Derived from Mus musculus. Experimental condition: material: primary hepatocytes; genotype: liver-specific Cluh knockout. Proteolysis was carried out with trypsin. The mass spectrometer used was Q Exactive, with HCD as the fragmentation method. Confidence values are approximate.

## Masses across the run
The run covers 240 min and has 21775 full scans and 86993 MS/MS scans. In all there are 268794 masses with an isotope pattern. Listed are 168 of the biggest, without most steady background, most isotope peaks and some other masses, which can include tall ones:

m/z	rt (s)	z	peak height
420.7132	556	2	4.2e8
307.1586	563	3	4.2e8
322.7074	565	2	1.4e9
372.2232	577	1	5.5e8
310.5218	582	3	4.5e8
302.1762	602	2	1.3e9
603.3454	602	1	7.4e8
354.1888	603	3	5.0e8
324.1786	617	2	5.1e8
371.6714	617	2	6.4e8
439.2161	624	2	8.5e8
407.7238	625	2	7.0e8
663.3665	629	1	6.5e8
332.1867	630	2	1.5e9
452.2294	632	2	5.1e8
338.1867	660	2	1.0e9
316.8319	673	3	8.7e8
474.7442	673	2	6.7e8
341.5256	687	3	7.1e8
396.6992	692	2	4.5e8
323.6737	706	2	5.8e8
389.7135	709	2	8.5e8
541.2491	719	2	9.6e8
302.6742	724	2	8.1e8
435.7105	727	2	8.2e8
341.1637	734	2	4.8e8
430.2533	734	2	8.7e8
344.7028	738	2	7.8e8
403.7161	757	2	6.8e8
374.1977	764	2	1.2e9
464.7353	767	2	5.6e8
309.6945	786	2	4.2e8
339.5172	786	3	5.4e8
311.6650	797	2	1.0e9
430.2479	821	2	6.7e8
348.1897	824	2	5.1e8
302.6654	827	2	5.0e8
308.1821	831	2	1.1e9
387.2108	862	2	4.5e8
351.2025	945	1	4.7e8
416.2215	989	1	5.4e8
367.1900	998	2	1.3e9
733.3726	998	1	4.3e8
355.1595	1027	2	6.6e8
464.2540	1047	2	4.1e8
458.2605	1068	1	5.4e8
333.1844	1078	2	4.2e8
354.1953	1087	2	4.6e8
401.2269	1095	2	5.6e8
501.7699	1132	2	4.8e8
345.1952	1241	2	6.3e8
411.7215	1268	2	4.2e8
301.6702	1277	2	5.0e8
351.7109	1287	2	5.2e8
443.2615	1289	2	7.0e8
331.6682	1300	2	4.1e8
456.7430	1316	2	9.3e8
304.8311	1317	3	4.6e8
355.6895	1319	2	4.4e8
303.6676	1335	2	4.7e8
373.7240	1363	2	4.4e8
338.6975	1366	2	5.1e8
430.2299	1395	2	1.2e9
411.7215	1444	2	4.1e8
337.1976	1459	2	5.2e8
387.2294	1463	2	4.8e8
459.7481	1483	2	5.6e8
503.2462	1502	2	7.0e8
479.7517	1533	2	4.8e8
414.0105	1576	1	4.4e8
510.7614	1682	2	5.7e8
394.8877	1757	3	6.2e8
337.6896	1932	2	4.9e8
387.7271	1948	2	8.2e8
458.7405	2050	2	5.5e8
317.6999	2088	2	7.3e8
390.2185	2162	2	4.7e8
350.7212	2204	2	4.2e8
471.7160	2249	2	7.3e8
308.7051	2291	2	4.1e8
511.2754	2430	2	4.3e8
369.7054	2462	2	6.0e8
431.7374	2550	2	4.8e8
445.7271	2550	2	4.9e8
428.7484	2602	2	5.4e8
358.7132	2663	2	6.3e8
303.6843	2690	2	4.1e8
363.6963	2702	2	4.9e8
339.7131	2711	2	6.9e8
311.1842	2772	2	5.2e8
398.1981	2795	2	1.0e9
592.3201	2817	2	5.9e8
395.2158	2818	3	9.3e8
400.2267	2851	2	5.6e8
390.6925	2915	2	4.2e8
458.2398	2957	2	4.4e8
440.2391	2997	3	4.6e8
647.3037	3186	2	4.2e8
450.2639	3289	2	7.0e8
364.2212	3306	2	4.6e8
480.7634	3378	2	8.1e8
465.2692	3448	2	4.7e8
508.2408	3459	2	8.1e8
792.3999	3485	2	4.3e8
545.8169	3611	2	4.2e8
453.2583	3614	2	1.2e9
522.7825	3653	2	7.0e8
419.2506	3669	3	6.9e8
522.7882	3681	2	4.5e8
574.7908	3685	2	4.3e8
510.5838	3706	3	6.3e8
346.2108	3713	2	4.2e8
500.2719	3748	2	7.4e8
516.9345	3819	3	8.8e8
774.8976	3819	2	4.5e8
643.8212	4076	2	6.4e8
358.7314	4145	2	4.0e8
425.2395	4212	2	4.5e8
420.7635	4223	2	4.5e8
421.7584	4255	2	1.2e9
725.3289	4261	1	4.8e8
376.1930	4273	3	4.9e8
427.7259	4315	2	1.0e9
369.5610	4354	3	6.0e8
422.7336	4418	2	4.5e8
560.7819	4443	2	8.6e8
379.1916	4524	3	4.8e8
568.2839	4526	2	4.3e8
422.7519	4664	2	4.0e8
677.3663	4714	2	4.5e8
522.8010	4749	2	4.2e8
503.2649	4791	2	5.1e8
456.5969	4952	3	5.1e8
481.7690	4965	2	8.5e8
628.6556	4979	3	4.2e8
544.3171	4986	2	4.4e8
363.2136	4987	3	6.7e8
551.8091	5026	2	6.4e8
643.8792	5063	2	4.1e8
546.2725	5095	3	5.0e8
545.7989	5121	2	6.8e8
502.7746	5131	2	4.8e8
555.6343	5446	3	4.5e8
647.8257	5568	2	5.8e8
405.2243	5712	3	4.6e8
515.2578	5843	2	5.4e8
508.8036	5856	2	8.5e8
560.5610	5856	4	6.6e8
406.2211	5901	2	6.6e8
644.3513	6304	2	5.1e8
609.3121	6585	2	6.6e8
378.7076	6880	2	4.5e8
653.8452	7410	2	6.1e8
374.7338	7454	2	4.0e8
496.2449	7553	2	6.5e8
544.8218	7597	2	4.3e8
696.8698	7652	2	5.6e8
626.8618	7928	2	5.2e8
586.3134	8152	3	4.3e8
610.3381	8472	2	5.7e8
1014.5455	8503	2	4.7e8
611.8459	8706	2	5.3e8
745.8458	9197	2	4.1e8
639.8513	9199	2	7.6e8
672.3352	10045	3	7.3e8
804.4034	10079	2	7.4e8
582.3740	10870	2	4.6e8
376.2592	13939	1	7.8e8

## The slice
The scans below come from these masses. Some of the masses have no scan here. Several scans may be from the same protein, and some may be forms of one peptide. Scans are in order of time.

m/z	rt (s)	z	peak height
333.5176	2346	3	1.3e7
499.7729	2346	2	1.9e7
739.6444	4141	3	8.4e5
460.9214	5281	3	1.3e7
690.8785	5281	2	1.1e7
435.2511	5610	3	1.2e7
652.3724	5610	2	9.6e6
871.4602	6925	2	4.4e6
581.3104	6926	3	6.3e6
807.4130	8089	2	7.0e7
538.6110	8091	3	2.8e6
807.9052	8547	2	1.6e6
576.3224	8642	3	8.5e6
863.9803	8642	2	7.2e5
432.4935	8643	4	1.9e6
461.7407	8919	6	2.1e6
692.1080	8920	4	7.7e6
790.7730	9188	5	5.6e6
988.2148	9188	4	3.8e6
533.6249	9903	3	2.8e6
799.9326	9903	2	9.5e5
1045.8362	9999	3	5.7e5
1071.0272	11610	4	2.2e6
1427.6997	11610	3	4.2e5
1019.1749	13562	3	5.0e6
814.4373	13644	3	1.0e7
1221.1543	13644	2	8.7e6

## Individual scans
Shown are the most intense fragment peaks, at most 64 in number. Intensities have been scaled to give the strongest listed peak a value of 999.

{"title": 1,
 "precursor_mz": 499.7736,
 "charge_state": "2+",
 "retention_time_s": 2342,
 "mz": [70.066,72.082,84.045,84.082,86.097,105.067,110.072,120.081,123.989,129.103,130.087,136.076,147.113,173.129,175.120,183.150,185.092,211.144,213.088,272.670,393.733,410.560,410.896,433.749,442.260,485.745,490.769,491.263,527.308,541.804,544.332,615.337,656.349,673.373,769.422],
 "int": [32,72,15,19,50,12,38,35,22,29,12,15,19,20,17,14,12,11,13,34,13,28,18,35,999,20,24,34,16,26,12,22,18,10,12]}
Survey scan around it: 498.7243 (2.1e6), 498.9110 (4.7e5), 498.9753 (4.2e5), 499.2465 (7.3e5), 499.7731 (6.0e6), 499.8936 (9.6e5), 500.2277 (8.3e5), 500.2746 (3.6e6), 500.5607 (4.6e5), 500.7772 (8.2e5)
Best hit: DPLEGRVGR, secure
From: Malectin (Mlec, Q6ZQI3)
Peak identities:
| m/z | ion |
|---|---|
| 442.260 | y(8)++ |
| 72.082 | immonium V |
| 86.097 | immonium L/I |
| 433.749 | y(8)-NH3++ |
| 491.263 | precursor-NH3++ |
| 272.670 | y(5)++ |
| 70.066 | immonium P |
| 490.769 | precursor-H2O++ |
| 656.349 | y(6)-NH3 |
| 175.120 | y(1) |
| 527.308 | y(5)-NH3 |
| 84.045 | immonium E-H2O |
| 183.150 | internal PL-CO |
| 213.088 | b(2) |
| 393.733 | y(7)++ |
| 544.332 | y(5) |
| 185.092 | a(2) |
| 211.144 | internal PL |
| 673.373 | y(6) |

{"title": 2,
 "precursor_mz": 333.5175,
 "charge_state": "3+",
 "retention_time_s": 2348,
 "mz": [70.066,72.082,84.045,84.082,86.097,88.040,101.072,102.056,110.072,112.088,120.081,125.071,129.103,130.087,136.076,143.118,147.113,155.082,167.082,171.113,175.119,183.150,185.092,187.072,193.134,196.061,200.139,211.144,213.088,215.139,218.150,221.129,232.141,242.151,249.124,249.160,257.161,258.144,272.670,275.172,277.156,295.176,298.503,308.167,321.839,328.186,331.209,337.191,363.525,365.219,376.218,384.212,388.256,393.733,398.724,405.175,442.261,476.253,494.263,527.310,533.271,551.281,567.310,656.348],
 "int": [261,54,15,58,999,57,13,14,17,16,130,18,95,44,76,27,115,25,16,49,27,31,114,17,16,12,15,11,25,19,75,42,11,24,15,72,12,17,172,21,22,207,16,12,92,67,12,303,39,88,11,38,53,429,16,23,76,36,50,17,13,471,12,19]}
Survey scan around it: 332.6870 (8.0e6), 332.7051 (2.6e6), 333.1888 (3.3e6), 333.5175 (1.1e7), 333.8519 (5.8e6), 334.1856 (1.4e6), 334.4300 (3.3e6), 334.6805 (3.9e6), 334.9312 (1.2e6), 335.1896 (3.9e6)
The same neutral mass as scan 1, in a different charge state and at about the same time. Shared peaks include that scan's b(2), y(1), y(5)++, y(7)++ and y(8)++.
Best hit: DPLEGRVGR, secure
From: Malectin (Mlec, Q6ZQI3)
Peak identities:
| m/z | ion |
|---|---|
| 86.097 | immonium L/I |
| 393.733 | y(7)++ |
| 337.191 | y(6)++ |
| 70.066 | immonium P |
| 295.176 | y(8)+++ |
| 272.670 | y(5)++ |
| 185.092 | a(2) |
| 442.261 | y(8)++ |
| 328.186 | y(6)-H2O++ |
| 88.040 | a(1) |
| 72.082 | immonium V |
| 183.150 | internal PL-CO |
| 175.119 | y(1) |
| 213.088 | b(2) |
| 656.348 | y(6)-NH3 |
| 187.072 | internal EG |
| 527.310 | y(5)-NH3 |
| 112.088 | immonium R-NH3 |
| 84.045 | immonium E-H2O |
| 102.056 | immonium E |
| 331.209 | y(3) |
| 232.141 | y(2) |
| 211.144 | internal PL |

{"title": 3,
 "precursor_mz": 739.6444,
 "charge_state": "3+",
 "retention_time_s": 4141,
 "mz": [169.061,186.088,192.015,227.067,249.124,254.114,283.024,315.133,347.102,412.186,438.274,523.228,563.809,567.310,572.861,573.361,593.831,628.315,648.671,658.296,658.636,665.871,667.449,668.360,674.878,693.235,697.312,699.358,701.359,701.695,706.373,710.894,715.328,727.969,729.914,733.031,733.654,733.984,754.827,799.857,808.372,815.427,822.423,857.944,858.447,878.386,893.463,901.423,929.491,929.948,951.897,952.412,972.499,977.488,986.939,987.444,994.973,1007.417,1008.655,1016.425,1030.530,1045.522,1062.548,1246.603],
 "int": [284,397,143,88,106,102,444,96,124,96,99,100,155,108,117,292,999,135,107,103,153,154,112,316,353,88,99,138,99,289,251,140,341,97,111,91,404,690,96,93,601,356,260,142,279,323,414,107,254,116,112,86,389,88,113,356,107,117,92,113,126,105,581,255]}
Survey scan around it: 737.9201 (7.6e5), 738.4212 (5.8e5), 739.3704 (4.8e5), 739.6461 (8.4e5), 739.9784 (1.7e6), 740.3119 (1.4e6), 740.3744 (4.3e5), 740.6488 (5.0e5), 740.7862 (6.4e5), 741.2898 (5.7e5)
Best hit: GQEM(ox)C(cam)ADYSENTFTEYKK, secure
From: Vitamin D-binding protein (Gc, P21614)
Peak identities:
| m/z | ion |
|---|---|
| 733.984 | precursor-NH3+++ |
| 733.654 | precursor-H2O+++ |
| 186.088 | b(2) |
| 815.427 | y(6) |
| 878.386 | y(14)++ |
| 668.360 | y(5) |
| 169.061 | b(2)-NH3 |
| 1246.603 | y(10) |
| 1030.530 | y(8) |
| 347.102 | internal C(cam)AD |
| 1007.417 | y(16)-H2O++ |
| 1016.425 | y(16)++ |
| 951.897 | y(15)++ |
| 567.310 | y(4) |
| 438.274 | y(3) |
| 315.133 | b(3) |
| 693.235 | b(6) |

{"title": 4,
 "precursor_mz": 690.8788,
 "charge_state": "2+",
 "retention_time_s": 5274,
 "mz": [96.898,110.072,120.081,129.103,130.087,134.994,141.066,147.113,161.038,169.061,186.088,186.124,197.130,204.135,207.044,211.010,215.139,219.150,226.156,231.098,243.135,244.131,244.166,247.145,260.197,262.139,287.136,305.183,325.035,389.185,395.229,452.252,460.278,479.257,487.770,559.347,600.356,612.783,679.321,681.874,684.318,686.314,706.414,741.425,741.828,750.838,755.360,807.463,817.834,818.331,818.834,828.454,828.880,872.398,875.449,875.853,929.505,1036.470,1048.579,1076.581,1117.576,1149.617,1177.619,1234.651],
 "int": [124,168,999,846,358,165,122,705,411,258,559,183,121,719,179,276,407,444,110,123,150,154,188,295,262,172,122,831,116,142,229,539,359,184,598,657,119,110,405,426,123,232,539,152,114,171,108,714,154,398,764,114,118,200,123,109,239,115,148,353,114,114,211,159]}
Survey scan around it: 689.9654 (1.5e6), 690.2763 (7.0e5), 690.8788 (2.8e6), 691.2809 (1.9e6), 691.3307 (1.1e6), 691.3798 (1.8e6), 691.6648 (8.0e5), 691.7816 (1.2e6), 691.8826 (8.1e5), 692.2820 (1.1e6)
Best hit: LSVRGEVSTFTGK, secure
From: Malectin (Mlec, Q6ZQI3)
Peak identities:
| m/z | ion |
|---|---|
| 120.081 | immonium F |
| 129.103 | y(1)-H2O |
| 305.183 | y(3) |
| 204.135 | y(2) |
| 147.113 | y(1) |
| 452.252 | y(4) |
| 681.874 | precursor-H2O++ |
| 130.087 | y(1)-NH3 |
| 1076.581 | b(10) |
| 929.505 | b(9) |
| 1177.619 | b(11) |
| 186.124 | y(2)-H2O |
| 1234.651 | b(12) |
| 741.425 | b(7) |
| 1048.579 | a(10) |
| 828.454 | b(8) |

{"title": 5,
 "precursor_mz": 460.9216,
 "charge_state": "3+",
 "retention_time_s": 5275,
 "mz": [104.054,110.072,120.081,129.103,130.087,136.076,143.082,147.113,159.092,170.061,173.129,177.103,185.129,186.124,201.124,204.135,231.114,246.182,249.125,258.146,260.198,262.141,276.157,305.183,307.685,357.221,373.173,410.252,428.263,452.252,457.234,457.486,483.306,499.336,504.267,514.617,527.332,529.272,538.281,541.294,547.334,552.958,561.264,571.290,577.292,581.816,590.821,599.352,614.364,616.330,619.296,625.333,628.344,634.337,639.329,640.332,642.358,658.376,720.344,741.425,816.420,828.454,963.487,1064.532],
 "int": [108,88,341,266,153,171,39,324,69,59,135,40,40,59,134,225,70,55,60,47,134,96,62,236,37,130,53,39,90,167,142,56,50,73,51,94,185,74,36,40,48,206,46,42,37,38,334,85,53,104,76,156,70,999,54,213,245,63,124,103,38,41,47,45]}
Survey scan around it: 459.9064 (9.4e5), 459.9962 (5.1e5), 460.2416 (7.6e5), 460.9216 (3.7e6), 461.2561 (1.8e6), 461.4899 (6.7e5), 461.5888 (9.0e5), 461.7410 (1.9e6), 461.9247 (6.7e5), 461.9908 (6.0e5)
Same neutral mass as scan 4, at another charge and at about the same time. The peaks in common include that scan's b(7), b(8), y(1), y(2), y(3) and y(4).
Best hit: LSVRGEVSTFTGK, secure
From: Malectin (Mlec, Q6ZQI3)
Peak identities:
| m/z | ion |
|---|---|
| 634.337 | y(12)++ |
| 120.081 | immonium F |
| 590.821 | y(11)++ |
| 147.113 | y(1) |
| 129.103 | y(1)-H2O |
| 642.358 | b(6) |
| 305.183 | y(3) |
| 204.135 | y(2) |
| 640.332 | y(6) |
| 452.252 | y(4) |
| 625.333 | b(6)-NH3 |
| 130.087 | y(1)-NH3 |
| 173.129 | a(2) |
| 201.124 | b(2) |
| 741.425 | b(7) |
| 231.114 | internal TF-H2O |
| 249.125 | internal TF |
| 186.124 | y(2)-H2O |
| 614.364 | a(6) |
| 373.173 | internal GEVS |
| 1064.532 | y(10)-NH3 |
| 828.454 | b(8) |
| 581.816 | y(11)-H2O++ |
Looks chimeric with: GRLTVMTDLEDK [z=3] - y(2) 262.141, b(4) 428.263, y(4) 504.267, b(5) 527.332, y(5) 619.296, b(6) 658.376, y(6) 720.344

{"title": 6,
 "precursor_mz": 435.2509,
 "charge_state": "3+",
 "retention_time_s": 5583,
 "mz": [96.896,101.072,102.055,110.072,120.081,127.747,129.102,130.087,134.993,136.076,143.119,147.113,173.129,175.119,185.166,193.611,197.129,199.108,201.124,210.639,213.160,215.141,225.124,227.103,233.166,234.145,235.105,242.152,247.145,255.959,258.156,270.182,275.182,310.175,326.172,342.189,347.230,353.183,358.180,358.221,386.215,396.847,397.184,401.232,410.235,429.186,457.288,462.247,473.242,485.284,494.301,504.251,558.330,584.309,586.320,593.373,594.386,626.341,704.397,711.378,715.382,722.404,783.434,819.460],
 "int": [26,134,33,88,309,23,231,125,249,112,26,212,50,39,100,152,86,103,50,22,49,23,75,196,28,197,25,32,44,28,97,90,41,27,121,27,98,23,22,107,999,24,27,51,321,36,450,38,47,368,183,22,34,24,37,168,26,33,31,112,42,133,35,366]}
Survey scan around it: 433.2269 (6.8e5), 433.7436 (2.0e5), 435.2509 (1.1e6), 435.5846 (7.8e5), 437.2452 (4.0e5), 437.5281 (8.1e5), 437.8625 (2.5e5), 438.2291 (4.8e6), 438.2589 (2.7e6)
Best hit: RTQVPEVFLSK, secure
From: Vitamin D-binding protein (Gc, P21614)
Peak identities:
| m/z | ion |
|---|---|
| 386.215 | b(3) |
| 457.288 | a(4) |
| 485.284 | b(4) |
| 819.460 | y(7) |
| 410.235 | y(7)++ |
| 120.081 | immonium F |
| 129.102 | y(1)-H2O |
| 147.113 | y(1) |
| 234.145 | y(2) |
| 227.103 | internal PE |
| 494.301 | y(4) |
| 593.373 | y(5) |
| 193.611 | b(3)++ |
| 101.072 | immonium Q |
| 722.404 | y(6) |
| 130.087 | y(1)-NH3 |
| 326.172 | internal VPE |
| 711.378 | b(6) |
| 358.221 | a(3) |
| 199.108 | internal PE-CO |
| 347.230 | y(3) |
| 258.156 | b(2) |
| 197.129 | internal VP |
| 401.232 | y(7)-H2O++ |
| 201.124 | internal LS |
| 173.129 | internal LS-CO |
| 473.242 | internal PEVF |
| 247.145 | internal VF |
| 586.320 | internal PEVFL |
| 102.055 | immonium E |
| 704.397 | y(6)-H2O |

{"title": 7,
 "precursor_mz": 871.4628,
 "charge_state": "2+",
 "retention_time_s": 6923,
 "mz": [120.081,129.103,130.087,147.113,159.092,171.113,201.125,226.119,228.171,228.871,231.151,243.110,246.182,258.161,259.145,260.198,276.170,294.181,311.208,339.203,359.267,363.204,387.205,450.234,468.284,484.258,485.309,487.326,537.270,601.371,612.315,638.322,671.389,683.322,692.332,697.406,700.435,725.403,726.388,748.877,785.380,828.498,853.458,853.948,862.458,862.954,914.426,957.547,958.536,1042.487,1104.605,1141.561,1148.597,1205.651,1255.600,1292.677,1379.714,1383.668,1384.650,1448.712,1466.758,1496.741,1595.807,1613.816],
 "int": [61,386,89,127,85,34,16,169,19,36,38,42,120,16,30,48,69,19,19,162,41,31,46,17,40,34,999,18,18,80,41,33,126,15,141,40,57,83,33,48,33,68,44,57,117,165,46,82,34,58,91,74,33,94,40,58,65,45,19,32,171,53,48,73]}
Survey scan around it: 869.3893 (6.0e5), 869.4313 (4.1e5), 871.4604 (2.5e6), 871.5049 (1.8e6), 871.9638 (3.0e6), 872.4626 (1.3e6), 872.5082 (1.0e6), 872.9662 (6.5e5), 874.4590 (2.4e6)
Best hit: KFSSSTFEQVNQLVK, secure
From: Vitamin D-binding protein (Gc, P21614)
Peak identities:
| m/z | ion |
|---|---|
| 129.103 | y(1)-H2O |
| 1466.758 | y(13) |
| 862.954 | precursor-NH3++ |
| 692.332 | b(12)++ |
| 147.113 | y(1) |
| 246.182 | y(2) |
| 862.458 | precursor-H2O++ |
| 1205.651 | y(10) |
| 1104.605 | y(9) |
| 130.087 | y(1)-NH3 |
| 957.547 | y(8) |
| 601.371 | y(5) |
| 1141.561 | b(10) |
| 1613.816 | y(14) |
| 276.170 | b(2) |
| 828.498 | y(7) |
| 1379.714 | y(12) |
| 120.081 | immonium F |
| 1042.487 | b(9) |
| 1292.677 | y(11) |
| 700.435 | y(6) |
| 1496.741 | b(13) |
| 1595.807 | b(14) |
| 748.877 | b(13)++ |
| 914.426 | b(8) |
| 1383.668 | b(12) |
| 243.110 | internal NQ |
| 359.267 | y(3) |
| 1255.600 | b(11) |
| 785.380 | b(7) |
| 638.322 | b(6) |
| 363.204 | b(3) |
| 259.145 | b(2)-NH3 |
| 228.171 | y(2)-H2O |
| 537.270 | b(5) |
| 487.326 | y(4) |
| 450.234 | b(4) |
| 258.161 | b(2)-H2O |
| 683.322 | b(12)-H2O++ |

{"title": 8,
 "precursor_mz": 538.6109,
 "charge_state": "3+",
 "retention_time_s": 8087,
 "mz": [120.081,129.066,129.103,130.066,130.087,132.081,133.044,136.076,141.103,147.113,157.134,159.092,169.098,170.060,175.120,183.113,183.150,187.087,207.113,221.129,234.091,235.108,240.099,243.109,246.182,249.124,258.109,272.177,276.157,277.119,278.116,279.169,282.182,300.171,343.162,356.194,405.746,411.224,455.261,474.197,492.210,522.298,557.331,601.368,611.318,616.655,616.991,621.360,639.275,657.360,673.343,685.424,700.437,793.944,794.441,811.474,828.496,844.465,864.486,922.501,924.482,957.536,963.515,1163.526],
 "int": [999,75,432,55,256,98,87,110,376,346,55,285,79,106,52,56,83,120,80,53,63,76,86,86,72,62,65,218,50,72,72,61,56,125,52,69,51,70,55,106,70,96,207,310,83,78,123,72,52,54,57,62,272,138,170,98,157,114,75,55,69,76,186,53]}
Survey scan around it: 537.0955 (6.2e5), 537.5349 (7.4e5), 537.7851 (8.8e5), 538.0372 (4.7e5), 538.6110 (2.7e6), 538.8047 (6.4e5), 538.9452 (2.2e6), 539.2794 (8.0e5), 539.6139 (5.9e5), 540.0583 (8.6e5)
Relative to scan 7, this peptide measures about 128.10 Da lighter. The peaks in common include scan 7's y(1), y(2), y(5), y(6), y(7) and y(8). Moved by the same mass: scan 7's b(3) to 235.108 (b(2) here).
Best hit: FSSSTFEQVNQLVK, secure
From: Vitamin D-binding protein (Gc, P21614)
Peak identities:
| m/z | ion |
|---|---|
| 120.081 | immonium F |
| 129.103 | y(1)-H2O |
| 147.113 | y(1) |
| 601.368 | y(5) |
| 700.437 | y(6) |
| 130.087 | y(1)-NH3 |
| 828.496 | y(7) |
| 811.474 | y(7)-NH3 |
| 207.113 | a(2) |
| 957.536 | y(8) |
| 235.108 | b(2) |
| 246.182 | y(2) |
| 492.210 | b(5)-H2O |
| 356.194 | internal NQL |
| 455.261 | internal VNQL |
| 639.275 | b(6)-H2O |

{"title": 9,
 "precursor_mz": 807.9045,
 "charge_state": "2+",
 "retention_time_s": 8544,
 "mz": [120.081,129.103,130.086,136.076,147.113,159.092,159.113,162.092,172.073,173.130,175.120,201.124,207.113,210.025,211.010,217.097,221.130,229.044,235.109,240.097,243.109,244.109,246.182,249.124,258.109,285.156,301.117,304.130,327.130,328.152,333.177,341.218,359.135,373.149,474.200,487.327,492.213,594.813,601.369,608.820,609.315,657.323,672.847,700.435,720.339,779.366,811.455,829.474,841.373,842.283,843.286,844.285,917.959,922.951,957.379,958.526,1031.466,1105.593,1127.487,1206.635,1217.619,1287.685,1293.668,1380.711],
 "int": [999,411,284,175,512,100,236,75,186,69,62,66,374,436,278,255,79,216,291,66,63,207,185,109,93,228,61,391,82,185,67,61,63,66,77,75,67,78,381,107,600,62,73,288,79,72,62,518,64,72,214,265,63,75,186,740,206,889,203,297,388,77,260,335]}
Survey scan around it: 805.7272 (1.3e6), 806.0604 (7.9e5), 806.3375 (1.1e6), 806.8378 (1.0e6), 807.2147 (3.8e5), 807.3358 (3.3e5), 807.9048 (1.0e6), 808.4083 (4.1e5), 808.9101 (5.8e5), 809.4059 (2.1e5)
Compared with scan 8, this peptide measures about 0.98 Da heavier. Recurring here: scan 8's b(2), y(1), y(2), y(5) and y(6). Moved by the same mass: that scan's y(7) to 829.474, y(8) to 958.526.
Best hit: FSSSTFEQ(deam)VNQLVK, secure
From: Vitamin D-binding protein (Gc, P21614)
Peak identities:
| m/z | ion |
|---|---|
| 120.081 | immonium F |
| 1105.593 | y(9) |
| 958.526 | y(8) |
| 829.474 | y(7) |
| 147.113 | y(1) |
| 129.103 | y(1)-H2O |
| 304.130 | b(3)-H2O |
| 601.369 | y(5) |
| 207.113 | a(2) |
| 1380.711 | y(12) |
| 1206.635 | y(10) |
| 235.109 | b(2) |
| 700.435 | y(6) |
| 130.086 | y(1)-NH3 |
| 1293.668 | y(11) |
| 217.097 | b(2)-H2O |
| 246.182 | y(2) |
| 249.124 | internal TF |
| 221.130 | internal TF-CO |
| 594.813 | y(10)-H2O++ |
| 487.327 | y(4) |
| 492.213 | b(5)-H2O |
| 243.109 | internal NQ |
| 341.218 | internal QLV |

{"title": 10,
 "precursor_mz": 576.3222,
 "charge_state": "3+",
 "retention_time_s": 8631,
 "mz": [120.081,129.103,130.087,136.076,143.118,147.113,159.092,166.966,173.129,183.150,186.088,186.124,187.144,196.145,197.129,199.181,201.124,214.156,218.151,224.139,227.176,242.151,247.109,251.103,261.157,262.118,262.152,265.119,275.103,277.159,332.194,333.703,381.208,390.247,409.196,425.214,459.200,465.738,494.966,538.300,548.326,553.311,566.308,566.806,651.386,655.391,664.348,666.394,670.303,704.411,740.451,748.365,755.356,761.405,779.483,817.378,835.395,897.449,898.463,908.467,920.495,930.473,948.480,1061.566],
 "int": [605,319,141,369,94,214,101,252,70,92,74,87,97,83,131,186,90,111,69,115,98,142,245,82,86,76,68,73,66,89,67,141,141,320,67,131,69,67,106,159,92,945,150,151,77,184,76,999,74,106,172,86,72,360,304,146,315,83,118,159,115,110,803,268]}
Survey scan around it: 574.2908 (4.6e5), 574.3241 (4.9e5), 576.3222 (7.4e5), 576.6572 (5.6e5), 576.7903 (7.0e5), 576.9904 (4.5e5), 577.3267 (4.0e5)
Best hit: EDFRSLSLILYSRK, secure
From: Vitamin D-binding protein (Gc, P21614)
Peak identities:
| m/z | ion |
|---|---|
| 666.394 | y(5) |
| 553.311 | y(4) |
| 948.480 | b(8) |
| 120.081 | immonium F |
| 136.076 | immonium Y |
| 390.247 | y(3) |
| 129.103 | y(1)-H2O |
| 835.395 | b(7) |
| 779.483 | y(6) |
| 1061.566 | b(9) |
| 147.113 | y(1) |
| 199.181 | internal LI-CO |
| 333.703 | y(5)++ |
| 130.087 | y(1)-NH3 |
| 930.473 | b(8)-H2O |
| 494.966 | y(12)+++ |
| 227.176 | internal LI |
| 201.124 | internal SL |
| 277.159 | y(4)++ |
| 748.365 | b(6) |
| 251.103 | internal YS |
| 173.129 | internal SL-CO |
| 465.738 | b(8)-H2O++ |
| 409.196 | b(7)-H2O++ |

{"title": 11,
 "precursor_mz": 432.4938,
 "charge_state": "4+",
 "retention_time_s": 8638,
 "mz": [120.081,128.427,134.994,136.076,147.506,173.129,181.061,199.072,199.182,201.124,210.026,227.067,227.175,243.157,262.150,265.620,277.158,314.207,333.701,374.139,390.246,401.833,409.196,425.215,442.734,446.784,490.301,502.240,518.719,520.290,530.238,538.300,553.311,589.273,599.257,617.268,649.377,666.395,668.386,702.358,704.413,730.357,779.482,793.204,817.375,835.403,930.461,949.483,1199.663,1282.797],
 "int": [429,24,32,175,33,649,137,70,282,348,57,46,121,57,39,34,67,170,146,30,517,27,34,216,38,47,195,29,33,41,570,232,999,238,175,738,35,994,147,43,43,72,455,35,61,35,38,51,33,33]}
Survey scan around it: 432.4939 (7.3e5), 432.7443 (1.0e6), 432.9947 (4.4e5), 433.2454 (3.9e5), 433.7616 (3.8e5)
Same neutral mass as scan 10, at another charge and at about the same time. The peaks in common include scan 10's b(7), y(3), y(4), y(4)++, y(5), y(5)++ and y(6).
Best hit: EDFRSLSLILYSRK, probable
From: Vitamin D-binding protein (Gc, P21614)
Peak identities:
| m/z | ion |
|---|---|
| 553.311 | y(4) |
| 666.395 | y(5) |
| 617.268 | b(5)-H2O |
| 173.129 | internal SL-CO |
| 530.238 | b(4)-H2O |
| 390.246 | y(3) |
| 779.482 | y(6) |
| 120.081 | immonium F |
| 201.124 | internal SL |
| 199.182 | internal LI-CO |
| 490.301 | y(8)++ |
| 136.076 | immonium Y |
| 314.207 | internal LSL |
| 333.701 | y(5)++ |
| 227.175 | internal LI |
| 730.357 | b(6)-H2O |
| 277.158 | y(4)++ |
| 817.375 | b(7)-H2O |
| 446.784 | y(7)++ |
| 227.067 | b(2)-H2O |
| 520.290 | internal LYSR |
| 930.461 | b(8)-H2O |
| 835.403 | b(7) |
| 649.377 | y(5)-NH3 |
| 409.196 | b(7)-H2O++ |
| 265.620 | b(4)-H2O++ |
| 374.139 | b(3)-H2O |

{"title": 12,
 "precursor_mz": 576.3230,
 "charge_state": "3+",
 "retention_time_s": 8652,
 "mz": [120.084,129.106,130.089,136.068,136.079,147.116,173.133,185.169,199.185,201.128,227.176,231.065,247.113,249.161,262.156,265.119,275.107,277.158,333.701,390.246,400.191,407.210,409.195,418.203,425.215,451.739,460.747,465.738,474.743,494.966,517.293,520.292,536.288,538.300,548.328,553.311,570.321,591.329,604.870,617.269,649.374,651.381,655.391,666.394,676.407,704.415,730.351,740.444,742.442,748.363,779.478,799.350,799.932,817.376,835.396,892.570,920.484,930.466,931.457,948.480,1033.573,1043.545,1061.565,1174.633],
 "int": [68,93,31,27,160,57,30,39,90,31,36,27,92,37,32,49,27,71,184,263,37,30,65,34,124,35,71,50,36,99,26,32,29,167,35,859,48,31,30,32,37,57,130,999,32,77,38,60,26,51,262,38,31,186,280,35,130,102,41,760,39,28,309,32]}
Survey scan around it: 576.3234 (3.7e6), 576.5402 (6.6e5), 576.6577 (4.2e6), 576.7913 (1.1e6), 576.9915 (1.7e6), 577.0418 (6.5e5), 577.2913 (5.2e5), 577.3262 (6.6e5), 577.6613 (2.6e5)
The same neutral mass as scan 11, at another charge and at about the same time. Shared peaks include that scan's b(7), y(3), y(4), y(4)++, y(5), y(5)++ and y(6).
Best hit: EDFRSLSLILYSRK, probable
From: Vitamin D-binding protein (Gc, P21614)
Peak identities:
| m/z | ion |
|---|---|
| 666.394 | y(5) |
| 553.311 | y(4) |
| 948.480 | b(8) |
| 1061.565 | b(9) |
| 835.396 | b(7) |
| 390.246 | y(3) |
| 779.478 | y(6) |
| 333.701 | y(5)++ |
| 920.484 | a(8) |
| 930.466 | b(8)-H2O |
| 494.966 | y(12)+++ |
| 277.158 | y(4)++ |
| 409.195 | b(7)-H2O++ |
| 748.363 | b(6) |
| 465.738 | b(8)-H2O++ |
| 570.321 | precursor-H2O+++ |
| 931.457 | b(8)-NH3 |
| 1033.573 | a(9) |
| 730.351 | b(6)-H2O |
| 649.374 | y(5)-NH3 |
| 474.743 | b(8)++ |
| 227.176 | internal LI |
| 892.570 | y(7) |
| 418.203 | b(7)++ |
| 617.269 | b(5)-H2O |
| 520.292 | internal LYSR |
| 536.288 | y(4)-NH3 |
| 1043.545 | b(9)-H2O |

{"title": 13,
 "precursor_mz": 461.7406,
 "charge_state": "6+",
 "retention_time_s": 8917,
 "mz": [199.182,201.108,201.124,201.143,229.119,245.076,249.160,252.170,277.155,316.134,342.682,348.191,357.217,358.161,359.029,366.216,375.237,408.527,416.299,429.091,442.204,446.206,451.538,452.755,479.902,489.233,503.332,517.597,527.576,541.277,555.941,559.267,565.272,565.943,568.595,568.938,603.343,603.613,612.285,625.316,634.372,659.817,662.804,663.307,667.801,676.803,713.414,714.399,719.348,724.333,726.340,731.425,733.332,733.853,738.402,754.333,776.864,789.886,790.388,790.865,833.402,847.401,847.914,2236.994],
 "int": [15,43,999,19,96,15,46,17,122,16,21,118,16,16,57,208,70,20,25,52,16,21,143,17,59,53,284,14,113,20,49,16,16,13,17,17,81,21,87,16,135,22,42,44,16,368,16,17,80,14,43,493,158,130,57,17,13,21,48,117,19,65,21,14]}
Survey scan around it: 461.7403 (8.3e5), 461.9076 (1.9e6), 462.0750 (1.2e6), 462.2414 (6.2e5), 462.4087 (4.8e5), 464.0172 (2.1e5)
Best hit: DLDIFDRVGHSTAHDEIIPMSIRK, probable
From: Malectin (Mlec, Q6ZQI3)
Peak identities:
| m/z | ion |
|---|---|
| 201.124 | a(2) |
| 731.425 | y(6) |
| 503.332 | y(4) |
| 366.216 | y(6)++ |
| 634.372 | y(5) |
| 229.119 | b(2) |
| 416.299 | y(3) |
| 603.613 | b(16)+++ |
| 252.170 | y(4)++ |
| 714.399 | y(6)-NH3 |
| 713.414 | y(6)-H2O |
| 358.161 | internal DEI |
| 316.134 | internal PMS |
| 245.076 | internal DE |

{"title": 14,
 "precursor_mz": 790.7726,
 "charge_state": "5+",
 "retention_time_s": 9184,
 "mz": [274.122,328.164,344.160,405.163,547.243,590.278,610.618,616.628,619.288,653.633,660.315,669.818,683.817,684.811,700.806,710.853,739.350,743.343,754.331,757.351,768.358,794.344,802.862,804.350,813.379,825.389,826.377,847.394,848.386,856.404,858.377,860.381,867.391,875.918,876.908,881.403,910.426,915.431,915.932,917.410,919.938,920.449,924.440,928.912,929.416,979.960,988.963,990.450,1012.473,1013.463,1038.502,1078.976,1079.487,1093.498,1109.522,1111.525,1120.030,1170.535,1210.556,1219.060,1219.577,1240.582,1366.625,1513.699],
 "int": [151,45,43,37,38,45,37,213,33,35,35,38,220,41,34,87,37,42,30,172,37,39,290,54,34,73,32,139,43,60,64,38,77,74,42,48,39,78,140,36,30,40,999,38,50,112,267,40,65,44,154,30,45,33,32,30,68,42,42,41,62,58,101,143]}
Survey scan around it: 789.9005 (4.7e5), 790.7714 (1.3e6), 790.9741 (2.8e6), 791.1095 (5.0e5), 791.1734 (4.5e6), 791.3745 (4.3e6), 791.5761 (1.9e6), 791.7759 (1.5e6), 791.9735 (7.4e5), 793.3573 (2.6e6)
Best hit: LC(cam)MAALSHQPQEFPTYVEPTNDEIC(cam)EAFRRDPK, secure
From: Vitamin D-binding protein (Gc, P21614)
Peak identities:
| m/z | ion |
|---|---|
| 924.440 | y(15)++ |
| 988.963 | y(16)++ |
| 683.817 | b(12)++ |
| 616.628 | y(15)+++ |
| 757.351 | b(13)++ |
| 1038.502 | y(17)++ |
| 274.122 | b(2) |
| 1513.699 | b(13) |
| 915.932 | y(15)-NH3++ |
| 847.394 | b(15)-H2O++ |
| 979.960 | y(16)-H2O++ |
| 1366.625 | b(12) |
| 710.853 | y(11)++ |
| 915.431 | y(15)-H2O++ |
| 867.391 | y(14)-NH3++ |
| 875.918 | y(14)++ |
| 825.389 | y(13)++ |
| 1120.030 | y(18)++ |
| 1012.473 | b(9) |
| 1219.577 | b(11)-H2O |
| 856.404 | b(15)++ |
| 929.416 | b(16)-NH3++ |
| 1210.556 | y(20)-NH3++ |
| 1170.535 | y(19)++ |
| 1219.060 | y(20)++ |
| 547.243 | b(5) |
| 405.163 | b(3) |
| 768.358 | y(12)++ |
| 660.315 | b(6) |
| 619.288 | b(11)++ |
| 1109.522 | b(10) |
| 1111.525 | y(18)-NH3++ |

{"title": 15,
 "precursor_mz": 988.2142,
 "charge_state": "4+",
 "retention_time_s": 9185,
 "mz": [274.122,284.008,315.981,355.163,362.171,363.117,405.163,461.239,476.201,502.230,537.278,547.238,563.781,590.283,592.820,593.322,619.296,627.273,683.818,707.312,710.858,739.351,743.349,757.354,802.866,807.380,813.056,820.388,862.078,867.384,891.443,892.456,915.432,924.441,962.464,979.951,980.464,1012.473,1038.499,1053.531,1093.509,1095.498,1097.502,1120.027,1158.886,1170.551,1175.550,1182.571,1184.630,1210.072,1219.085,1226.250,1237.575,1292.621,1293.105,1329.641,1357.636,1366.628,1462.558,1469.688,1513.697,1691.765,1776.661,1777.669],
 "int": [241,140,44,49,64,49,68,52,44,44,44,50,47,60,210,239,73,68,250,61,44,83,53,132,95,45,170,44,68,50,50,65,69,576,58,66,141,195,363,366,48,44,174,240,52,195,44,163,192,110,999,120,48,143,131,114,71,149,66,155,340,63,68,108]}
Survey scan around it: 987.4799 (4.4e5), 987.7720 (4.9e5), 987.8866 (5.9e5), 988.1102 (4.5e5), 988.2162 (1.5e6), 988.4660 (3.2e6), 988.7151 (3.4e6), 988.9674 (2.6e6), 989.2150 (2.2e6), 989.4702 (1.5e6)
The same neutral mass as scan 14, in a different charge state and at about the same time. The peaks in common include that scan's b(13), b(13)++, y(11)++, y(15)++, y(17)++, y(18)++, y(19)++ and y(20)++.
Best hit: LC(cam)MAALSHQPQEFPTYVEPTNDEIC(cam)EAFRRDPK, probable
From: Vitamin D-binding protein (Gc, P21614)
Peak identities:
| m/z | ion |
|---|---|
| 1219.085 | y(20)++ |
| 924.441 | y(15)++ |
| 1038.499 | y(17)++ |
| 1513.697 | b(13) |
| 683.818 | b(12)++ |
| 274.122 | b(2) |
| 1120.027 | y(18)++ |
| 1170.551 | y(19)++ |
| 1012.473 | b(9) |
| 813.056 | y(20)+++ |
| 1182.571 | y(30)+++ |
| 1469.688 | y(24)++ |
| 1366.628 | b(12) |
| 1292.621 | y(21)++ |
| 757.354 | b(13)++ |
| 1226.250 | y(31)+++ |
| 1210.072 | y(20)-H2O++ |
| 619.296 | b(11)++ |
| 915.432 | y(15)-H2O++ |
| 862.078 | y(21)+++ |
| 405.163 | b(3) |
| 979.951 | y(16)-H2O++ |
| 362.171 | internal PTY |
| 590.283 | internal PTYVE |
| 1158.886 | y(29)+++ |
| 461.239 | internal PTYV |
| 547.238 | b(5) |
| 363.117 | internal C(cam)MA |
| 355.163 | internal PQE |
| 1237.575 | b(11) |
| 710.858 | y(11)++ |
| 502.230 | internal PQEF |
| 476.201 | b(4) |

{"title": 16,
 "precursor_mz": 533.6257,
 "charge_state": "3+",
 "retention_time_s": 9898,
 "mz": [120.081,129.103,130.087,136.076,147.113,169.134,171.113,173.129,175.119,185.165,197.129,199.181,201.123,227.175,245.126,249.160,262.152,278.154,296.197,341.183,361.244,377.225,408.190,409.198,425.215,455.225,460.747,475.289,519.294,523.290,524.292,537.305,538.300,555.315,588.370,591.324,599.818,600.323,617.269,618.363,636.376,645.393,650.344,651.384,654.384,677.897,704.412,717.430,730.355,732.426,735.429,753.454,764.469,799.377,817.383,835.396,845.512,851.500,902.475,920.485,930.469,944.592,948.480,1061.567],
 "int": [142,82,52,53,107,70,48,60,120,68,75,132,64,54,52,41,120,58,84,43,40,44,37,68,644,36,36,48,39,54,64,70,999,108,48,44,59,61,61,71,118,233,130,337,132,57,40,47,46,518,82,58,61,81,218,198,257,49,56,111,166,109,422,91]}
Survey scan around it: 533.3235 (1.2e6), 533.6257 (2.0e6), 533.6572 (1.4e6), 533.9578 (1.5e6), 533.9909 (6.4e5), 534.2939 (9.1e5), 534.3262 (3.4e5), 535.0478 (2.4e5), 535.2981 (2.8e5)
Relative to scan 10, this peptide measures about 128.09 Da lighter. The peaks in common include scan 10's b(7), b(8) and b(9). Moved by the same mass: scan 10's y(3) to 262.152 (y(2) here), y(4) to 425.215 (y(3) here), y(5) to 538.300 (y(4) here), y(6) to 651.384 (y(5) here).
Best hit: EDFRSLSLILYSR, secure
From: Vitamin D-binding protein (Gc, P21614)
Peak identities:
| m/z | ion |
|---|---|
| 538.300 | y(4) |
| 425.215 | y(3) |
| 948.480 | b(8) |
| 651.384 | y(5) |
| 817.383 | b(7)-H2O |
| 835.396 | b(7) |
| 930.469 | b(8)-H2O |
| 120.081 | immonium F |
| 199.181 | internal LI-CO |
| 262.152 | y(2) |
| 175.119 | y(1) |
| 920.485 | a(8) |
| 1061.567 | b(9) |
| 409.198 | b(7)-H2O++ |
| 201.123 | internal SL |
| 764.469 | y(6) |
| 617.269 | b(5)-H2O |
| 173.129 | internal SL-CO |
| 677.897 | y(11)++ |
| 227.175 | internal LI |
| 136.076 | immonium Y |
| 245.126 | y(2)-NH3 |
| 851.500 | y(7) |
| 730.355 | b(6)-H2O |
| 408.190 | y(3)-NH3 |
Looks chimeric with: IGSTPVVVLSGLNTIK [z=3] - y(1) 147.113, b(2) 171.113, y(3) 361.244, y(4) 475.289, b(6) 555.315, y(5) 588.370, y(6) 645.393, b(7) 654.384, y(7) 732.426, b(8) 753.454, y(8) 845.512

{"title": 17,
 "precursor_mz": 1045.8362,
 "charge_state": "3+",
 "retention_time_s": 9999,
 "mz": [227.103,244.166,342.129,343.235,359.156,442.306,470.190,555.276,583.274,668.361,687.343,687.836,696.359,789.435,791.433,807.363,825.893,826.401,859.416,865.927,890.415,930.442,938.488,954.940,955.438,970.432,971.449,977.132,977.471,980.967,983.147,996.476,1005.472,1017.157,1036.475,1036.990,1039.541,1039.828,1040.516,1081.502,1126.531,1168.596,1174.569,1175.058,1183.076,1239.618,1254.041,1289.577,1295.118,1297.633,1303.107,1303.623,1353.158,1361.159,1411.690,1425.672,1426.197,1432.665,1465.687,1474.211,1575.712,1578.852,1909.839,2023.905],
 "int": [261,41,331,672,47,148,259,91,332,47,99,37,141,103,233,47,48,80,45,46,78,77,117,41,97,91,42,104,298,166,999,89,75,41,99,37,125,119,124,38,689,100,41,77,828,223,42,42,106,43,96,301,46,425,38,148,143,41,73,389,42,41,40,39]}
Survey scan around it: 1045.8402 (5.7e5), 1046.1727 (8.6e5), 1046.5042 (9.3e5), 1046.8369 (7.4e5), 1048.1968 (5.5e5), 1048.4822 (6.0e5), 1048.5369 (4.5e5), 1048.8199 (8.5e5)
Best hit: STPEDQILYQTERYNEETFGYEVPVK, secure
From: Malectin (Mlec, Q6ZQI3)
Peak identities:
| m/z | ion |
|---|---|
| 983.147 | y(24)+++ |
| 1183.076 | y(19)++ |
| 1126.531 | y(18)++ |
| 343.235 | y(3) |
| 1361.159 | y(22)++ |
| 1474.211 | y(24)++ |
| 583.274 | internal PEDQI |
| 342.129 | internal PED |
| 1303.623 | y(21)++ |
| 227.103 | internal PE |
| 470.190 | internal PEDQ |
| 791.433 | y(7) |
| 1239.618 | y(20)++ |
| 980.967 | y(16)++ |
| 1425.672 | y(23)++ |
| 442.306 | y(4) |
| 696.359 | internal PEDQIL |
| 1039.541 | y(9) |
| 1039.828 | precursor-H2O+++ |
| 938.488 | y(8) |
| 1295.118 | y(21)-NH3++ |
| 1168.596 | y(10) |
| 1036.475 | y(17)-NH3++ |
| 930.442 | y(15)++ |
| 1465.687 | y(24)-NH3++ |
| 359.156 | internal QTE |
| 865.927 | y(14)++ |
| 1297.633 | y(11) |
| 1174.569 | y(19)-NH3++ |
| 1411.690 | y(12) |

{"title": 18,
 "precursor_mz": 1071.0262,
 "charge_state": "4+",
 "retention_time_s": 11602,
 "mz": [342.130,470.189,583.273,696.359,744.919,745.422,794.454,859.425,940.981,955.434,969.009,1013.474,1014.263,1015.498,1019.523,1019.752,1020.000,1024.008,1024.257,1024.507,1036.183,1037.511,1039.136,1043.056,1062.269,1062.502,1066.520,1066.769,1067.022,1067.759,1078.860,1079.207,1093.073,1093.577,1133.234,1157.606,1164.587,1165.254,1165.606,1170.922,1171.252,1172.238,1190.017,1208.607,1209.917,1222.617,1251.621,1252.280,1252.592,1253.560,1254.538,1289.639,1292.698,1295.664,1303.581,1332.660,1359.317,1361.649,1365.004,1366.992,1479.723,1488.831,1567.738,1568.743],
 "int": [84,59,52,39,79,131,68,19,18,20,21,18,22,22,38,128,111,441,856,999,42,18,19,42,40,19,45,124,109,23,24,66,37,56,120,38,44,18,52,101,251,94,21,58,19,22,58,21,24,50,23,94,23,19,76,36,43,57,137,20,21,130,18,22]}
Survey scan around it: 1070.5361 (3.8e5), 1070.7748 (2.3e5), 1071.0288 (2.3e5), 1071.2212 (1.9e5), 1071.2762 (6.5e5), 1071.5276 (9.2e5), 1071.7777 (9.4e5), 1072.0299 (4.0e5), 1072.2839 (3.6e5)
Best hit: STPEDQILYQTERYNEETFGYEVPVKEEGDYVLVLK, probable
From: Malectin (Mlec, Q6ZQI3)
Peak identities:
| m/z | ion |
|---|---|
| 1024.507 | y(34)++++ 2nd isotope |
| 1024.257 | y(34)++++ isotope |
| 1024.008 | y(34)++++ |
| 1171.252 | y(29)+++ isotope |
| 1365.004 | y(34)+++ |
| 745.422 | y(13)++ isotope |
| 1488.831 | y(13) |
| 1066.769 | precursor-NH3++++ |
| 1133.234 | y(28)+++ |
| 1067.022 | precursor-NH3++++ isotope |
| 1170.922 | y(29)+++ |
| 1289.639 | y(32)+++ |
| 342.130 | internal PED |
| 744.919 | y(13)++ |
| 794.454 | y(14)++ |
| 470.189 | internal PEDQ |
| 1208.607 | y(30)+++ |
| 1093.577 | y(19)++ isotope |
| 583.273 | internal PEDQI |
| 1066.520 | precursor-H2O++++ |
| 1036.183 | y(26)+++ |
| 696.359 | internal PEDQIL |
| 1157.606 | y(20)++ |
| 1093.073 | y(19)++ |
| 1332.660 | y(33)+++ |
| 1078.860 | y(27)+++ |
| 1292.698 | y(11) |
| 969.009 | y(17)++ |

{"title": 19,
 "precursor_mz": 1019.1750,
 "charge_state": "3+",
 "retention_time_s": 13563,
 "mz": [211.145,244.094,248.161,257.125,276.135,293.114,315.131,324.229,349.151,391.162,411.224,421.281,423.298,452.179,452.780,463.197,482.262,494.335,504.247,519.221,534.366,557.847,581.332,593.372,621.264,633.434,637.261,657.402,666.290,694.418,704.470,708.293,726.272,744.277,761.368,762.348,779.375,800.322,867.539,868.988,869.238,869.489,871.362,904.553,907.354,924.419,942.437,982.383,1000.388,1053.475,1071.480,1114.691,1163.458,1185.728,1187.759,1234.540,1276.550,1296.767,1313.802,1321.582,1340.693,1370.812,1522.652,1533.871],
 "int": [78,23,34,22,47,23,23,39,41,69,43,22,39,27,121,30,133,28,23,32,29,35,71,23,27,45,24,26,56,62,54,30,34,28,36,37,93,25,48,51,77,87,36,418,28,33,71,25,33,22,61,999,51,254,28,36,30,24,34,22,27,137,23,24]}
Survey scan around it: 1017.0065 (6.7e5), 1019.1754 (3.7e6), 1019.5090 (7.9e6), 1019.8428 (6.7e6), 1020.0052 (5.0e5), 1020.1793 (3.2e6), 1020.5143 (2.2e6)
Best hit: GFADQFLYEYSSNYGQAPLPLLVAYTK, secure
From: Vitamin D-binding protein (Gc, P21614)
Peak identities:
| m/z | ion |
|---|---|
| 1114.691 | y(10) |
| 904.553 | y(8) |
| 1185.728 | y(11) |
| 1370.812 | y(13) |
| 482.262 | y(4) |
| 452.780 | y(8)++ |
| 779.375 | b(7) |
| 211.145 | internal PL |
| 581.332 | y(5) |
| 942.437 | b(8) |
| 391.162 | b(4) |
| 694.418 | y(6) |
| 1071.480 | b(9) |
| 666.290 | b(6) |
| 276.135 | b(3) |
| 633.434 | internal PLPLLV |
| 411.224 | y(3) |
| 349.151 | internal YGQ |
| 324.229 | internal LPL |
| 423.298 | internal PLLV |
| 762.348 | b(7)-NH3 |
| 1234.540 | b(10) |
| 761.368 | b(7)-H2O |
| 557.847 | y(10)++ |
| 248.161 | y(2) |
| 924.419 | b(8)-H2O |
| 519.221 | b(5) |
| 463.197 | internal NYGQ |
| 534.366 | internal PLPLL |
| 494.335 | internal PLLVA |
| 452.179 | internal YSSN |
| 657.402 | y(12)++ |
| 1533.871 | y(14) |
| 1296.767 | y(12)-NH3 |
| 293.114 | internal YE |
| 315.131 | internal ADQ |
| 593.372 | y(11)++ |
| 1522.652 | b(13) |
| 504.247 | internal DQFL |
| 244.094 | internal DQ |
| 1321.582 | b(11) |
| 421.281 | internal PLPL |
| 257.125 | internal GQA |
| 1053.475 | b(9)-H2O |

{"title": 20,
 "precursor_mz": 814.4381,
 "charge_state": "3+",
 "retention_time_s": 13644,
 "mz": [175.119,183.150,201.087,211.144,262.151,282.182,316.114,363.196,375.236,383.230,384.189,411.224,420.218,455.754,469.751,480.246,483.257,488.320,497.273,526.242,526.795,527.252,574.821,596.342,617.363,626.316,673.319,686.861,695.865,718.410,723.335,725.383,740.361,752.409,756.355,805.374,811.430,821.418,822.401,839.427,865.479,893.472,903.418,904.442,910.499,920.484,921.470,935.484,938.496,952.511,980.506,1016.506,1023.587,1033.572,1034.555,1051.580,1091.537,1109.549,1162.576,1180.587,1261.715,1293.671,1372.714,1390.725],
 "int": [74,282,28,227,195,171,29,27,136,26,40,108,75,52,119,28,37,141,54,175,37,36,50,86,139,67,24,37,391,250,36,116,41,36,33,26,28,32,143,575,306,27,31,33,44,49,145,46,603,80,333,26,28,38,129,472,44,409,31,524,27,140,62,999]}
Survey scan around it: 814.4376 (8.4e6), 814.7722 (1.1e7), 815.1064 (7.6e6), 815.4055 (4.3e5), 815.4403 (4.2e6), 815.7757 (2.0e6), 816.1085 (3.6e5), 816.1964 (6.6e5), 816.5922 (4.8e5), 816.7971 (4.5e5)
Best hit: VPTANLENVLPLAEDFTEILSR, secure
From: Vitamin D-binding protein (Gc, P21614)
Peak identities:
| m/z | ion |
|---|---|
| 1390.725 | y(12) |
| 938.496 | b(9) |
| 839.427 | b(8) |
| 1180.587 | y(10) |
| 1051.580 | b(10) |
| 1109.549 | y(9) |
| 695.865 | y(12)++ |
| 980.506 | y(8) |
| 865.479 | y(7) |
| 183.150 | internal LP-CO |
| 718.410 | y(6) |
| 211.144 | internal LP |
| 262.151 | y(2) |
| 282.182 | internal PLA |
| 921.470 | b(9)-NH3 |
| 822.401 | b(8)-NH3 |
| 488.320 | y(4) |
| 1293.671 | y(11) |
| 617.363 | y(5) |
| 375.236 | y(3) |
| 1034.555 | b(10)-NH3 |
| 725.383 | b(7) |
| 411.224 | internal PLAE |
| 596.342 | b(6) |
| 175.119 | y(1) |
| 626.316 | internal PTANLE |
| 1372.714 | y(12)-H2O |
| 497.273 | internal PTANL |
| 920.484 | b(9)-H2O |
| 910.499 | a(9) |
| 1091.537 | y(9)-H2O |
| 384.189 | internal PTAN |
| 1033.572 | b(10)-H2O |
| 483.257 | b(5) |
| 686.861 | y(12)-H2O++ |
| 752.409 | y(13)++ |
| 821.418 | b(8)-H2O |
| 1162.576 | y(10)-H2O |
| 316.114 | internal AED |
| 1023.587 | a(10) |
| 811.430 | a(8) |
| 201.087 | internal AE |
| 1261.715 | b(12) |
| 673.319 | internal PLAEDF |

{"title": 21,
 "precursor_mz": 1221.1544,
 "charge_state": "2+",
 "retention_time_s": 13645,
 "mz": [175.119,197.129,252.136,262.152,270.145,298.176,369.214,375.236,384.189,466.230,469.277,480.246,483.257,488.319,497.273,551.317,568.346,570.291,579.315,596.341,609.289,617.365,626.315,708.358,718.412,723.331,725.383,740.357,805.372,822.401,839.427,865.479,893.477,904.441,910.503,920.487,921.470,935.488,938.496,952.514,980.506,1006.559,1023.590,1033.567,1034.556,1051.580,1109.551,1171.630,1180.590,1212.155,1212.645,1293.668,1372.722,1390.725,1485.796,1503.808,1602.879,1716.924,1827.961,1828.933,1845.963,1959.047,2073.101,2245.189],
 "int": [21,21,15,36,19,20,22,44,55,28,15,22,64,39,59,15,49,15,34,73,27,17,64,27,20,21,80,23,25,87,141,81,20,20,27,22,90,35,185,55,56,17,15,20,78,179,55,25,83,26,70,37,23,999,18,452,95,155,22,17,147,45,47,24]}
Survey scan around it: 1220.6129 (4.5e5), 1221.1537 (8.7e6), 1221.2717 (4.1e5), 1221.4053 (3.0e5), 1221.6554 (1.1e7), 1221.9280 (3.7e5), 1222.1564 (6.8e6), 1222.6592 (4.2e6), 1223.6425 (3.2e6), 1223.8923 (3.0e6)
Same neutral mass as scan 20, at another charge and at about the same time. Shared peaks include that scan's y(5), y(6), y(7), y(8), y(9), y(10), y(11) and y(12).
Best hit: VPTANLENVLPLAEDFTEILSR, secure
From: Vitamin D-binding protein (Gc, P21614)
Peak identities:
| m/z | ion |
|---|---|
| 1390.725 | y(12) |
| 1503.808 | y(13) |
| 938.496 | b(9) |
| 1051.580 | b(10) |
| 1716.924 | y(15) |
| 1845.963 | y(16) |
| 839.427 | b(8) |
| 1602.879 | y(14) |
| 921.470 | b(9)-NH3 |
| 822.401 | b(8)-NH3 |
| 1180.590 | y(10) |
| 865.479 | y(7) |
| 725.383 | b(7) |
| 1034.556 | b(10)-NH3 |
| 596.341 | b(6) |
| 1212.645 | precursor-NH3++ |
| 483.257 | b(5) |
| 626.315 | internal PTANLE |
| 497.273 | internal PTANL |
| 980.506 | y(8) |
| 384.189 | internal PTAN |
| 1109.551 | y(9) |
| 568.346 | a(6) |
| 2073.101 | y(18) |
| 1959.047 | y(17) |
| 375.236 | y(3) |
| 488.319 | y(4) |
| 1293.668 | y(11) |
| 262.152 | y(2) |
| 579.315 | b(6)-NH3 |
| 466.230 | b(5)-NH3 |
| 910.503 | a(9) |
| 708.358 | b(7)-NH3 |
| 1212.155 | precursor-H2O++ |
| 2245.189 | y(20) |
| 1372.722 | y(12)-H2O |
| 369.214 | b(4) |
| 1827.961 | y(16)-H2O |
| 920.487 | b(9)-H2O |
| 197.129 | b(2) |
| 175.119 | y(1) |
| 1033.567 | b(10)-H2O |
| 298.176 | b(3) |
| 718.412 | y(6) |
| 270.145 | internal PTA |
| 1485.796 | y(13)-H2O |
| 617.365 | y(5) |
| 1828.933 | y(16)-NH3 |
| 1023.590 | a(10) |
| 252.136 | internal PTA-H2O |

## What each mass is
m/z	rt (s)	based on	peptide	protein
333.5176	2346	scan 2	DPLEGRVGR	Mlec
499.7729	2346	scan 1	DPLEGRVGR	Mlec
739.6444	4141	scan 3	GQEM(ox)C(cam)ADYSENTFTEYKK	Gc
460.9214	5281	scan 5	LSVRGEVSTFTGK	Mlec
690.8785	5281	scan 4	LSVRGEVSTFTGK	Mlec
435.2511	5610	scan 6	RTQVPEVFLSK	Gc
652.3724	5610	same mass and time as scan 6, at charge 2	RTQVPEVFLSK	Gc
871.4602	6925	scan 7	KFSSSTFEQVNQLVK	Gc
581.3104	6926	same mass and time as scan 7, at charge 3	KFSSSTFEQVNQLVK	Gc
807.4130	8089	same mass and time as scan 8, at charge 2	FSSSTFEQVNQLVK	Gc
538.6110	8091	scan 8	FSSSTFEQVNQLVK	Gc
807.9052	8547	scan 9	FSSSTFEQ(deam)VNQLVK	Gc
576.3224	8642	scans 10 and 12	EDFRSLSLILYSRK	Gc
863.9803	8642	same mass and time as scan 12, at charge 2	EDFRSLSLILYSRK	Gc
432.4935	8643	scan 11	EDFRSLSLILYSRK	Gc
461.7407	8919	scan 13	DLDIFDRVGHSTAHDEIIPMSIRK	Mlec
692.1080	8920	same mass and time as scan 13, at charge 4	DLDIFDRVGHSTAHDEIIPMSIRK	Mlec
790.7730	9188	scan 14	LC(cam)MAALSHQPQEFPTYVEPTNDEIC(cam)EAFRRDPK	Gc
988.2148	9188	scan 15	LC(cam)MAALSHQPQEFPTYVEPTNDEIC(cam)EAFRRDPK	Gc
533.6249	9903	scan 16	EDFRSLSLILYSR	Gc
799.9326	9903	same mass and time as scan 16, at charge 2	EDFRSLSLILYSR	Gc
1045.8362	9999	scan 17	STPEDQILYQTERYNEETFGYEVPVK	Mlec
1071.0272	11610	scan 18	STPEDQILYQTERYNEETFGYEVPVKEEGDYVLVLK	Mlec
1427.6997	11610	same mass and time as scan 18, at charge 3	STPEDQILYQTERYNEETFGYEVPVKEEGDYVLVLK	Mlec
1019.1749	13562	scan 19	GFADQFLYEYSSNYGQAPLPLLVAYTK	Gc
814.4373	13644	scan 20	VPTANLENVLPLAEDFTEILSR	Gc
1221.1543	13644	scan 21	VPTANLENVLPLAEDFTEILSR	Gc

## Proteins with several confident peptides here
- Scans 1, 2, 4, 5, 13, 17 and 18: 5 peptides of Malectin (Mlec, Q6ZQI3). These scans cover residues 69-77, 90-125, 151-174 and 177-189 of its 291 residues.
- Scans 3, 6, 7, 8, 9, 10, 11, 12, 14, 15, 16, 19, 20 and 21: 9 peptides of Vitamin D-binding protein (Gc, P21614). These scans cover residues 38-65, 121-180, 243-264, 353-363 and 403-420 of its 476 residues.